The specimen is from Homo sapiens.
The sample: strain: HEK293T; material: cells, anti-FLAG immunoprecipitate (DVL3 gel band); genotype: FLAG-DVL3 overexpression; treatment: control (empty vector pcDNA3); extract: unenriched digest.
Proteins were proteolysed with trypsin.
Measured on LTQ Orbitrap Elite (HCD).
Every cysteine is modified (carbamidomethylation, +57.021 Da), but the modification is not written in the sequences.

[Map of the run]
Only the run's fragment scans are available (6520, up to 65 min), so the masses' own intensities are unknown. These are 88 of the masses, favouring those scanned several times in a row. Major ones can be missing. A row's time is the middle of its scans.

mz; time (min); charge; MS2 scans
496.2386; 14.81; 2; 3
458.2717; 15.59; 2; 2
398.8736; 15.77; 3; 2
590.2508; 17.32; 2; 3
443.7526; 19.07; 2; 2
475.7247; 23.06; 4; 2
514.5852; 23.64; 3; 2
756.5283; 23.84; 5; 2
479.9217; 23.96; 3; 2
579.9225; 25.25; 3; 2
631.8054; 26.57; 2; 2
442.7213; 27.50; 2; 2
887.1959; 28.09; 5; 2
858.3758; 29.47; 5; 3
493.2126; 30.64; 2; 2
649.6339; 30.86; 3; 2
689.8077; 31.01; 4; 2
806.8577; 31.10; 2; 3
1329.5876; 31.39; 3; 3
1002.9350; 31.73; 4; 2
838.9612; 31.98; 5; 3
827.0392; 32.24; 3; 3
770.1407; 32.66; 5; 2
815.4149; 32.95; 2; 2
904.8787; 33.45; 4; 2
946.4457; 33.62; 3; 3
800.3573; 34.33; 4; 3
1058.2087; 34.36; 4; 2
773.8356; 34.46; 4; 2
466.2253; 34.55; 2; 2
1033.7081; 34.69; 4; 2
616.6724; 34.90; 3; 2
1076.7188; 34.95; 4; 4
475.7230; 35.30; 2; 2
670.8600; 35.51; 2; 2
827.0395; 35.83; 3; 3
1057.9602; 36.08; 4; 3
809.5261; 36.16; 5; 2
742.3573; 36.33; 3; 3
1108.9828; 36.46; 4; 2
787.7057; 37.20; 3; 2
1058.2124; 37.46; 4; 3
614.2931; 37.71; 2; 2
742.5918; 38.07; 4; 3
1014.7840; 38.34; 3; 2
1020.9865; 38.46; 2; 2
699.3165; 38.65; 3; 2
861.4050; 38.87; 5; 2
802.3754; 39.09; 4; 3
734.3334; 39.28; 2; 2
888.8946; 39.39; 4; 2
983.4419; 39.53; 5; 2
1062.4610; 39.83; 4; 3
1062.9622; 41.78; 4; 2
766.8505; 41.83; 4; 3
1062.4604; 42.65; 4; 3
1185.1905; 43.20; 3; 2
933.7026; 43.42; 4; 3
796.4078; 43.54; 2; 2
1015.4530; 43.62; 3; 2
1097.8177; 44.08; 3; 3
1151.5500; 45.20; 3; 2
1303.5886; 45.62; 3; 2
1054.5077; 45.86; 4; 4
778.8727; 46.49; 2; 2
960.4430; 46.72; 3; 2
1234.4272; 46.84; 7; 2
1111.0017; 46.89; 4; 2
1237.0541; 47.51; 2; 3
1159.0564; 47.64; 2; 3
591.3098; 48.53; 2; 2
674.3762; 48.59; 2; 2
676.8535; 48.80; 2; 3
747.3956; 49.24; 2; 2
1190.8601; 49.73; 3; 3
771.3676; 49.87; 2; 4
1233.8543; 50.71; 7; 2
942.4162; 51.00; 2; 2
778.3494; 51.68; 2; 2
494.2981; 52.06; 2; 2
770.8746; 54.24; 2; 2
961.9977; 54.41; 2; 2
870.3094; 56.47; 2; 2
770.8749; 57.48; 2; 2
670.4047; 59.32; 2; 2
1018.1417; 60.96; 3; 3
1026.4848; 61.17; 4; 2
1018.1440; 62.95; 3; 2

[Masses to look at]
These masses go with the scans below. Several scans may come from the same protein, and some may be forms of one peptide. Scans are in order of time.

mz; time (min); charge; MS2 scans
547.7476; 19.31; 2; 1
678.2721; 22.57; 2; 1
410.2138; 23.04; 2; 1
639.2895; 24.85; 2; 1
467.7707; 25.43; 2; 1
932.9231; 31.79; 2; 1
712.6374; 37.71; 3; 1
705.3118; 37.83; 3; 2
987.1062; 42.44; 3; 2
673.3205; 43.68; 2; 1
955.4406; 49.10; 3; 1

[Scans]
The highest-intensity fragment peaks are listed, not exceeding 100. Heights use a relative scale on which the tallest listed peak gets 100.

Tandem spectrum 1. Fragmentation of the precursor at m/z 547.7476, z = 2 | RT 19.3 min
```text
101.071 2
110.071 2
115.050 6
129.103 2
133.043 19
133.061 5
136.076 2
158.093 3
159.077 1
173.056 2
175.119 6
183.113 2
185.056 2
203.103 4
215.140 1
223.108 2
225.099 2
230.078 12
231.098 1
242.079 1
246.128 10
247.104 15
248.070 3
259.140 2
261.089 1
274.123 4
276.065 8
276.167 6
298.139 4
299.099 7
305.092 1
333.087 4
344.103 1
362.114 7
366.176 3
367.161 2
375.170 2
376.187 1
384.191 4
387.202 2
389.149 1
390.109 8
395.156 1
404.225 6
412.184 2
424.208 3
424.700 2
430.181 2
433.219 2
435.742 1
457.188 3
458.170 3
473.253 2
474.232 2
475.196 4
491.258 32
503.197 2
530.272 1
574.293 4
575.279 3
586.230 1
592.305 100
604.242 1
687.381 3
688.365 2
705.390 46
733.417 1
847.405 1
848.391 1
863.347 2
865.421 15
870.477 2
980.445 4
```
Match: GGDCLTSQTR
P(correct): 0.99
Fragment annotation: 101.071 = imm. Q; 115.050 = b(2); 133.043 = imm. C(cam); 158.093 = y(1)-NH3; 173.056 = GD internal; 175.119 = y(1); 215.140 = LT internal; 230.078 = b(3); 246.128 = CL-CO internal; 248.070 = DC-CO internal; 259.140 = y(2)-NH3; 274.123 = CL internal; 276.065 = DC internal; 276.167 = y(2); 333.087 = GDC internal; 362.114 = a(4); 375.170 = CLT internal; 387.202 = y(3)-NH3; 389.149 = DCL internal; 390.109 = b(4); 404.225 = y(3); 424.208 = y(7)-H2O++; 424.700 = y(7)-NH3++; 433.219 = y(7)++; 474.232 = y(4)-NH3; 475.196 = a(5); 491.258 = y(4); 503.197 = b(5); 574.293 = y(5)-H2O; 575.279 = y(5)-NH3; 586.230 = b(6)-H2O; 592.305 = y(5); 604.242 = b(6); 687.381 = y(6)-H2O; 688.365 = y(6)-NH3; 705.390 = y(6); 847.405 = y(7)-H2O; 848.391 = y(7)-NH3; 865.421 = y(7); 980.445 = y(8)

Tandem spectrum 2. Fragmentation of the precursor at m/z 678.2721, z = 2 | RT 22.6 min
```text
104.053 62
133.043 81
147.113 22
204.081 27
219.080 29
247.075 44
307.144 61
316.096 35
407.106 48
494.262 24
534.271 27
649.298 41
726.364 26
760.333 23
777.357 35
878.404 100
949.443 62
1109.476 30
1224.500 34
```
Match: MDCATQDNLCK
P(correct): 0.99
Fragment annotation: 104.053 = imm. M; 133.043 = imm. C(cam); 147.113 = y(1); 219.080 = a(2); 247.075 = b(2); 307.144 = y(2); 407.106 = b(3); 534.271 = y(4); 649.298 = y(5); 760.333 = y(6)-NH3; 777.357 = y(6); 878.404 = y(7); 949.443 = y(8); 1109.476 = y(9); 1224.500 = y(10)

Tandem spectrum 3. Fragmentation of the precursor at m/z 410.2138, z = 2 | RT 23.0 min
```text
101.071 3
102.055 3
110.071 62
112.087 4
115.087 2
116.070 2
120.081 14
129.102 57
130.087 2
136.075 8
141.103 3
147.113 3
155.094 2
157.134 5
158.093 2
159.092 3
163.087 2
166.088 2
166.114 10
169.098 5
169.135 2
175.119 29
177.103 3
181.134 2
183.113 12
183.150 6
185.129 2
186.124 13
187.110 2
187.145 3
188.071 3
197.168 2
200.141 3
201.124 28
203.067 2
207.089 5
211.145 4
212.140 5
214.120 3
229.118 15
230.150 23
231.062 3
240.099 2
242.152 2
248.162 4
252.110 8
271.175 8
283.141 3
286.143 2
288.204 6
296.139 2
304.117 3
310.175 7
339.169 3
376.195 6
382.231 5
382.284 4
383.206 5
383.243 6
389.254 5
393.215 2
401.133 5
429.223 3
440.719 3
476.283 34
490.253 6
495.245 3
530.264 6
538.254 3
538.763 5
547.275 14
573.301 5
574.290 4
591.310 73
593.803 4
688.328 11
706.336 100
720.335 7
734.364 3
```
Match: LDDSTLR
P(correct): 0.99
Fragment annotation: 112.087 = imm. R-NH3; 158.093 = y(1)-NH3; 175.119 = y(1); 201.124 = a(2); 203.067 = DS internal; 229.118 = b(2); 231.062 = DD internal; 271.175 = y(2)-NH3; 288.204 = y(2); 304.117 = DST internal; 389.254 = y(3); 476.283 = y(4); 573.301 = y(5)-H2O; 591.310 = y(5); 688.328 = y(6)-H2O; 706.336 = y(6)

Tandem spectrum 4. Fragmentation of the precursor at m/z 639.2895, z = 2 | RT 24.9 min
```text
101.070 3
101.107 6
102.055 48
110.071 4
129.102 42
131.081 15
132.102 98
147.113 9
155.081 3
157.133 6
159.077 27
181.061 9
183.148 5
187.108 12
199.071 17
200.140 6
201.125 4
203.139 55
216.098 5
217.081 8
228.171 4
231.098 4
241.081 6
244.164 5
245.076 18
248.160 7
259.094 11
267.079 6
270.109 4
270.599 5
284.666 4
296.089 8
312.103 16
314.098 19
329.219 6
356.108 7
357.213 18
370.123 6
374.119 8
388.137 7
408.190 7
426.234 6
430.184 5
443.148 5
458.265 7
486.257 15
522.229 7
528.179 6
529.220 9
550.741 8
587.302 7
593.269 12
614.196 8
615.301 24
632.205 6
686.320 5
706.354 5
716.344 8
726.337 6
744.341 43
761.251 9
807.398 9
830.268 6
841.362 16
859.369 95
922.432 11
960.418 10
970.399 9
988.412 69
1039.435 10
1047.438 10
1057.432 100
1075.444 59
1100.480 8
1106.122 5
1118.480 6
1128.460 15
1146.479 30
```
Match: KVEEEEDESAL
P(correct): 0.99
Fragment annotation: 101.107 = a(1); 102.055 = imm. E; 131.081 = SA-CO internal; 132.102 = y(1); 159.077 = SA internal; 199.071 = ES-H2O internal; 203.139 = y(2); 217.081 = ES internal; 228.171 = b(2); 231.098 = EE-CO internal; 241.081 = EE-H2O internal; 245.076 = ED internal; 259.094 = EE internal; 329.219 = a(3); 356.108 = EED-H2O internal; 357.213 = b(3); 370.123 = EEE-H2O internal; 374.119 = EED internal; 388.137 = EEE internal; 430.184 = b(7)++; 458.265 = a(4); 486.257 = b(4); 529.220 = b(9)-H2O++; 587.302 = a(5); 615.301 = b(5); 716.344 = a(6); 726.337 = b(6)-H2O; 744.341 = b(6); 841.362 = b(7)-H2O; 859.369 = b(7); 960.418 = a(8); 970.399 = b(8)-H2O; 988.412 = b(8); 1057.432 = b(9)-H2O; 1075.444 = b(9); 1118.480 = a(10); 1128.460 = b(10)-H2O; 1146.479 = b(10)

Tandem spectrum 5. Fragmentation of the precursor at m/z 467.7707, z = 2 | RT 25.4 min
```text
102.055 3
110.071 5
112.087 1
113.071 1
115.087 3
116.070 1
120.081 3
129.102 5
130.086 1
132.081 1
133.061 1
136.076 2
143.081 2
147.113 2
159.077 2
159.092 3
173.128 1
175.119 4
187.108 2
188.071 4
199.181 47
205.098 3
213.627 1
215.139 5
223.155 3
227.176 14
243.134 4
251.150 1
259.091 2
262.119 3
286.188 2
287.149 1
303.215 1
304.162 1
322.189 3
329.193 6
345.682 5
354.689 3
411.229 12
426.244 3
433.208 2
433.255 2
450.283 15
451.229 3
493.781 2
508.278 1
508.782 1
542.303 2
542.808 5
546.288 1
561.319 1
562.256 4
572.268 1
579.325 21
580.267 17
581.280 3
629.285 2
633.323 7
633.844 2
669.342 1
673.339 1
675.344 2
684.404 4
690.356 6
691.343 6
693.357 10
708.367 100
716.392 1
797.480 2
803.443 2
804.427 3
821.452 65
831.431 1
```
Match: ILEEFRK
P(correct): 0.90
Fragment annotation: 102.055 = imm. E; 112.087 = imm. R-NH3; 120.081 = imm. F; 129.102 = y(1)-H2O; 130.086 = y(1)-NH3; 147.113 = y(1); 199.181 = a(2); 215.139 = LE-CO internal; 227.176 = b(2); 243.134 = LE internal; 259.091 = EE internal; 286.188 = y(2)-NH3; 303.215 = y(2); 345.682 = y(5)-H2O++; 354.689 = y(5)++; 411.229 = y(6)++; 433.255 = y(3)-NH3; 450.283 = y(3); 561.319 = y(4)-H2O; 579.325 = y(4); 690.356 = y(5)-H2O; 691.343 = y(5)-NH3; 708.367 = y(5); 803.443 = y(6)-H2O; 804.427 = y(6)-NH3; 821.452 = y(6)

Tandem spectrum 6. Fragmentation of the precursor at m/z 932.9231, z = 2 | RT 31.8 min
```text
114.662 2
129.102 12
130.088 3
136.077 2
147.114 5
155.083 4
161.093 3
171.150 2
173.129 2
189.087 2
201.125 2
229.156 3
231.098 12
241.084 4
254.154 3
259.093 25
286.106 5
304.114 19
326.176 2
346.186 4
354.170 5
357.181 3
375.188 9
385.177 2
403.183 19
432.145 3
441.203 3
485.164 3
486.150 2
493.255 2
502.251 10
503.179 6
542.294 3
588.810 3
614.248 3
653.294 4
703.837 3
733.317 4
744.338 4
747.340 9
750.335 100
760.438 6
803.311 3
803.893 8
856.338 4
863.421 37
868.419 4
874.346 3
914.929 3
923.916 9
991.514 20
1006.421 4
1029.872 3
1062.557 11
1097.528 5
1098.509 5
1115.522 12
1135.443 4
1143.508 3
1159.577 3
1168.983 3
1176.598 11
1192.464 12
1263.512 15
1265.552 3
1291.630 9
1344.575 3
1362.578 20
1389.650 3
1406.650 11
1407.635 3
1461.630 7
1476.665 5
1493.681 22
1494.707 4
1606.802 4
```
Match: EEISDDNAKLPCFNGR
P(correct): 0.99
Fragment annotation: 173.129 = IS-CO internal; 201.125 = IS internal; 231.098 = a(2); 241.084 = b(2)-H2O; 259.093 = b(2); 346.186 = y(3); 354.170 = b(3)-H2O; 441.203 = b(4)-H2O; 493.255 = y(4); 588.810 = y(10)++; 653.294 = y(5); 703.837 = y(12)++; 733.317 = y(6)-NH3; 747.340 = y(13)++; 750.335 = y(6); 803.311 = b(7); 803.893 = y(14)++; 856.338 = b(8)-H2O; 863.421 = y(7); 868.419 = y(15)++; 874.346 = b(8); 923.916 = parent-H2O++; 991.514 = y(8); 1062.557 = y(9); 1097.528 = b(10)-H2O; 1098.509 = b(10)-NH3; 1115.522 = b(10); 1159.577 = y(10)-NH3; 1176.598 = y(10); 1291.630 = y(11); 1406.650 = y(12); 1476.665 = y(13)-NH3; 1493.681 = y(13)

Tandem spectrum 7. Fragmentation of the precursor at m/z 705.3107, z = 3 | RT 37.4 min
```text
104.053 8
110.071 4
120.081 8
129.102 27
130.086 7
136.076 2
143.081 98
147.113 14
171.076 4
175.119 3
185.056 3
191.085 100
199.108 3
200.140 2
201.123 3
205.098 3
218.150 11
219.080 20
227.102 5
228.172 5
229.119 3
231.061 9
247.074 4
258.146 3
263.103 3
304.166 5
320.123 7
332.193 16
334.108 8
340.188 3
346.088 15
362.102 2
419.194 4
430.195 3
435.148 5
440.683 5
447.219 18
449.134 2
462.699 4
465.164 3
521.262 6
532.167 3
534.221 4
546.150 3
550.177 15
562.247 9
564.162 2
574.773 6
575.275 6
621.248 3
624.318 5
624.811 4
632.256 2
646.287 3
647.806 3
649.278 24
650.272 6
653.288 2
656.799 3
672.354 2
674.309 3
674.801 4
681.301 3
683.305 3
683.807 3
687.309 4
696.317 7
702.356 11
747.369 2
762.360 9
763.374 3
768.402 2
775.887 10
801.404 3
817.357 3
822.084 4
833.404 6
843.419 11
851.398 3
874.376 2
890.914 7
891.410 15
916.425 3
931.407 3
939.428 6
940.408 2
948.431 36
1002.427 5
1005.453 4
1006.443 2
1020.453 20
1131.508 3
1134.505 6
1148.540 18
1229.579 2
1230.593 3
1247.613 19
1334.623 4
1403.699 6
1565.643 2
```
Match: SMDDDFGVVKEEISDDNAK
P(correct): 0.99
Fragment annotation: 104.053 = imm. M; 120.081 = imm. F; 129.102 = y(1)-H2O; 130.086 = y(1)-NH3; 147.113 = y(1); 191.085 = a(2); 200.140 = y(2)-H2O; 201.123 = y(2)-NH3; 205.098 = FG internal; 218.150 = y(2); 219.080 = b(2); 228.172 = VK internal; 231.061 = DD internal; 247.074 = MD internal; 258.146 = KE internal; 263.103 = DF internal; 304.166 = FGV internal; 320.123 = DFG internal; 332.193 = y(3); 334.108 = b(3); 346.088 = DDD internal; 362.102 = MDD internal; 419.194 = DFGV internal; 430.195 = y(4)-NH3; 435.148 = DDFG internal; 447.219 = y(4); 449.134 = b(4); 546.150 = b(5)-H2O; 562.247 = y(5); 564.162 = b(5); 574.773 = y(10)++; 575.275 = y(10)++ isotope; 624.318 = y(11)++; 632.256 = y(6)-NH3; 649.278 = y(6); 702.356 = y(13)++; 762.360 = y(7); 775.887 = y(14)++; 833.404 = y(15)++; 874.376 = y(8)-NH3; 890.914 = y(16)++; 891.410 = y(8); 939.428 = y(17)-H2O++; 948.431 = y(17)++; 1002.427 = y(9)-H2O; 1020.453 = y(9); 1131.508 = y(10)-NH3; 1148.540 = y(10); 1230.593 = y(11)-NH3; 1247.613 = y(11); 1403.699 = y(13)

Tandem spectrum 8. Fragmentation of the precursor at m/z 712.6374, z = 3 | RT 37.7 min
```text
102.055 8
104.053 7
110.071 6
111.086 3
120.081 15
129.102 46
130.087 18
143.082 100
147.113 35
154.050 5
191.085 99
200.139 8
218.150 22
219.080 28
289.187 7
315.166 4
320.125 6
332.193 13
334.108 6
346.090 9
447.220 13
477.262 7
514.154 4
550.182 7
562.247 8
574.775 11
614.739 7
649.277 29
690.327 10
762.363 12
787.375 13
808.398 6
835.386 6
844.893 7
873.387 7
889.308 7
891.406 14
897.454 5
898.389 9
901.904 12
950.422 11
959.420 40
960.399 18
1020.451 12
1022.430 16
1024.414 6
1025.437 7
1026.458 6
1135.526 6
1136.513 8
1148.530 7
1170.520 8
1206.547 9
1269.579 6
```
Compared with scan 7, this peptide measures about 21.98 Da heavier. The peaks in common include scan 7's y(3), y(4), y(5), y(6), y(7), y(8), y(9) and y(10)++. Moved by the same mass, divided by the ion's charge: scan 7's y(16)++ to 901.904, y(17)++ to 959.420.
Match: SMDDDFGVVKEEISDDNAK with a sodium ion in place of a proton (+21.982 Da) (unlocalised)
P(correct): 0.90
Fragment annotation: 102.055 = imm. E; 104.053 = imm. M; 120.081 = imm. F; 129.102 = y(1)-H2O; 130.087 = y(1)-NH3; 147.113 = y(1); 191.085 = a(2); 200.139 = y(2)-H2O; 218.150 = y(2); 219.080 = b(2); 315.166 = y(3)-NH3; 320.125 = DFG internal; 332.193 = y(3); 334.108 = b(3); 447.220 = y(4); 562.247 = y(5); 574.775 = y(10)++; 614.739 = b(11)-NH3++; 649.277 = y(6); 762.363 = y(7); 873.387 = y(8)-H2O; 889.308 = b(8); 891.406 = y(8); 901.904 = y(16)++; 950.422 = y(17)-H2O++; 959.420 = y(17)++; 1020.451 = y(9)

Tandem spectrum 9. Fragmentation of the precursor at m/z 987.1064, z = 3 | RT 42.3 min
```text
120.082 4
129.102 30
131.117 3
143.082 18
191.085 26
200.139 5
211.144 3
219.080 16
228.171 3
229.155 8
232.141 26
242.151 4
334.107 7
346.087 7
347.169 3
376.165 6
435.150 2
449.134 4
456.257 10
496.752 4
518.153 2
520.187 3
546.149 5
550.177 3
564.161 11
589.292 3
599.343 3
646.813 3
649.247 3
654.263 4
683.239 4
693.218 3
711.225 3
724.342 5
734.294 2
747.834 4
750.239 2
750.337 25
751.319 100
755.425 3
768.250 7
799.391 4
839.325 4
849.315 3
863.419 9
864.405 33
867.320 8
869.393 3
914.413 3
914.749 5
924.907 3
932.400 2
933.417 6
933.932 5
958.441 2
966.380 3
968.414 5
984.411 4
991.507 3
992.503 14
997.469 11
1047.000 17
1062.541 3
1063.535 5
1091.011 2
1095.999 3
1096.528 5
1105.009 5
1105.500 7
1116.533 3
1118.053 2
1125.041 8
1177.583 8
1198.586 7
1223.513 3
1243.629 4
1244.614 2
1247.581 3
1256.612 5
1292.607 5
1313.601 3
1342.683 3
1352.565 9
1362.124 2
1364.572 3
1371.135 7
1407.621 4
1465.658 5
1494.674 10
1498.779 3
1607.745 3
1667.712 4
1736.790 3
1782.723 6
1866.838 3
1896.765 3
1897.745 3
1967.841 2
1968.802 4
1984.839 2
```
Relative to scan 7, the neutral mass is about 845.39 Da heavier. Recurring here: scan 7's b(2), b(3), b(4) and b(5). Shifted by that mass: that scan's y(1) to 992.503 (y(8) here), y(2) to 1063.535 (y(9) here), y(3) to 1177.583 (y(10) here), y(4) to 1292.607 (y(11) here), y(5) to 1407.621 (y(12) here).
Match: SMDDDFGVVKEEISDDNAKLPCFN[+0.9840]GR
P(correct): 0.99
Fragment annotation: 120.082 = imm. F; 191.085 = a(2); 200.139 = AK internal; 211.144 = LP internal; 219.080 = b(2); 228.171 = VK internal; 232.141 = y(2); 334.107 = b(3); 346.087 = DDD internal; 347.169 = y(3); 376.165 = y(6)++; 435.150 = DDFG internal; 449.134 = b(4); 496.752 = y(8)++; 520.187 = PCFN[+0.9840] internal; 546.149 = b(5)-H2O; 564.161 = b(5); 589.292 = y(10)++; 646.813 = y(11)++; 654.263 = y(5); 693.218 = b(6)-H2O; 711.225 = b(6); 734.294 = y(6)-NH3; 747.834 = y(13)++; 750.239 = b(7)-H2O; 751.319 = y(6); 768.250 = b(7); 839.325 = a(8); 849.315 = b(8)-H2O; 864.405 = y(7); 867.320 = b(8); 914.413 = y(24)+++; 914.749 = y(24)+++ isotope; 924.907 = y(16)-NH3++; 933.417 = y(16)++; 966.380 = b(9); 984.411 = b(18)++; 992.503 = y(8); 997.469 = y(17)++; 1047.000 = y(18)++; 1063.535 = y(9); 1095.999 = b(20)-H2O++; 1096.528 = y(19)++; 1105.009 = b(20)++; 1116.533 = y(20)-NH3++; 1125.041 = y(20)++; 1177.583 = y(10); 1198.586 = y(21)++; 1223.513 = b(11); 1247.581 = y(22)-NH3++; 1292.607 = y(11); 1313.601 = y(23)++; 1352.565 = b(12); 1362.124 = y(24)-H2O++; 1364.572 = b(24)++; 1371.135 = y(24)++; 1407.621 = y(12); 1465.658 = b(13); 1494.674 = y(13); 1607.745 = y(14); 1667.712 = b(15); 1736.790 = y(15); 1782.723 = b(16); 1896.765 = b(17); 1967.841 = b(18)

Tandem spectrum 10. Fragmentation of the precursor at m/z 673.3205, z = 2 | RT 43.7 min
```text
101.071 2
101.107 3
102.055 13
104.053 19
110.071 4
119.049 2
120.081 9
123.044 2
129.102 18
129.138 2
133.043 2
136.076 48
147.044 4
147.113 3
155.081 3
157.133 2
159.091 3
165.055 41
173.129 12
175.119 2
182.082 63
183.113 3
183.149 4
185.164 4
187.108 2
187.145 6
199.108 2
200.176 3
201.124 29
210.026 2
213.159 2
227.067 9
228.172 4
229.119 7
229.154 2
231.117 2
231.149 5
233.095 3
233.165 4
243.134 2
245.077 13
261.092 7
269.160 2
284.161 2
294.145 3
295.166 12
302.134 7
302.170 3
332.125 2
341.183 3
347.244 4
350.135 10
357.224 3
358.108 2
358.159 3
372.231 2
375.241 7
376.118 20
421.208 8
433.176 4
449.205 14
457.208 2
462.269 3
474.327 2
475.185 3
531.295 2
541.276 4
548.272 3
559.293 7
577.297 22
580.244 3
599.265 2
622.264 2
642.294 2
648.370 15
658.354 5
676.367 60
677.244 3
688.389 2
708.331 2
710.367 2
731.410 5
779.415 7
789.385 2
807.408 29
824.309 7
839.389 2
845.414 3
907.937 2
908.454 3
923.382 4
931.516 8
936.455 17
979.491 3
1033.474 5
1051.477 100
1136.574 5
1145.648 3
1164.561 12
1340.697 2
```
Match: KVFSDVMEDLY
P(correct): 0.99
Fragment annotation: 101.107 = a(1); 102.055 = imm. E; 104.053 = imm. M; 120.081 = imm. F; 136.076 = imm. Y; 182.082 = y(1); 200.176 = a(2); 201.124 = DL-CO internal; 227.067 = ED-H2O internal; 228.172 = b(2); 229.119 = DL internal; 231.117 = VM internal; 233.095 = ME-CO internal; 245.077 = ED internal; 261.092 = ME internal; 295.166 = y(2); 302.134 = SDV internal; 332.125 = FSD-H2O internal; 347.244 = a(3); 350.135 = FSD internal; 357.224 = b(3)-H2O; 358.108 = MED-H2O internal; 358.159 = EDL internal; 375.241 = b(3); 376.118 = MED internal; 433.176 = SDVM internal; 449.205 = VFSD internal; 462.269 = b(4); 475.185 = DVME internal; 559.293 = b(5)-H2O; 577.297 = b(5); 648.370 = a(6); 658.354 = b(6)-H2O; 676.367 = b(6); 779.415 = a(7); 807.408 = b(7); 908.454 = a(8); 936.455 = b(8); 1033.474 = b(9)-H2O; 1051.477 = b(9); 1136.574 = a(10); 1164.561 = b(10)

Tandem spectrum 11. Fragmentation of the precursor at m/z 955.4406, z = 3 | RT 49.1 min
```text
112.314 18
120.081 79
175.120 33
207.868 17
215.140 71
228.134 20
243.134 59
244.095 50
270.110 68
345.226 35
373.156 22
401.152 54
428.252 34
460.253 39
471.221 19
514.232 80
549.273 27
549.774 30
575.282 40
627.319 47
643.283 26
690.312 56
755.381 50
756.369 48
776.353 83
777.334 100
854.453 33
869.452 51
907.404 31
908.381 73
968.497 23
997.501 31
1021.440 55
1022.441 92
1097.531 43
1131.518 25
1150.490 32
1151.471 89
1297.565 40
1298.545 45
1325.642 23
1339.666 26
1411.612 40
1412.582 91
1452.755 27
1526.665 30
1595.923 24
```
Match: IEPGDMLLQVNEINFENMSN[+0.9840]DDAVR
P(correct): 0.95
Fragment annotation: 120.081 = imm. F; 175.120 = y(1); 215.140 = a(2); 228.134 = QV internal; 243.134 = b(2); 244.095 = NE internal; 270.110 = PGD internal; 345.226 = y(3); 401.152 = PGDM internal; 460.253 = y(4); 471.221 = QVNE internal; 575.282 = y(5); 627.319 = PGDMLL internal; 643.283 = b(6); 690.312 = y(6); 756.369 = b(7); 777.334 = y(7); 869.452 = b(8); 908.381 = y(8); 997.501 = b(9); 1022.441 = y(9); 1151.471 = y(10); 1298.545 = y(11); 1339.666 = b(12); 1412.582 = y(12); 1452.755 = b(13)

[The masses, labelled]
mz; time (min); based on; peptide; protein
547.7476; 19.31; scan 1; GGDCLTSQTR; DNAJC10
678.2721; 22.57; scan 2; MDCATQDNLCK; DNAJC10
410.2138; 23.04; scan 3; LDDSTLR; PRPF3 (or a close relative)
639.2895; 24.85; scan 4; KVEEEEDESAL; MCM6
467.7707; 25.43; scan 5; ILEEFRK; NAA15
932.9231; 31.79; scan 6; EEISDDNAKLPCFNGR; DVL3
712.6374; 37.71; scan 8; SMDDDFGVVKEEISDDNAK + a sodium ion in place of a proton (+21.982 Da) (site open); DVL3
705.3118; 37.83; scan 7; SMDDDFGVVKEEISDDNAK; DVL3
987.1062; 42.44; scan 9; SMDDDFGVVKEEISDDNAKLPCFN[+0.9840]GR; DVL3
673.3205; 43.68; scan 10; KVFSDVMEDLY; RRM1
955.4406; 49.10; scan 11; IEPGDMLLQVNEINFENMSN[+0.9840]DDAVR; DVL3

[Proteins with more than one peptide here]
- Scans 1 and 2: 2 peptides of DnaJ homolog subfamily C member 10 (DNAJC10, Q8IXB1). These scans cover residues 267-276 and 292-302 of its 793 residues.
- Scans 6, 7, 8, 9 and 11: 4 peptides of Segment polarity protein dishevelled homolog DVL-3 (DVL3, Q92997). These scans cover residues 48-73 and 293-317 of its 716 residues.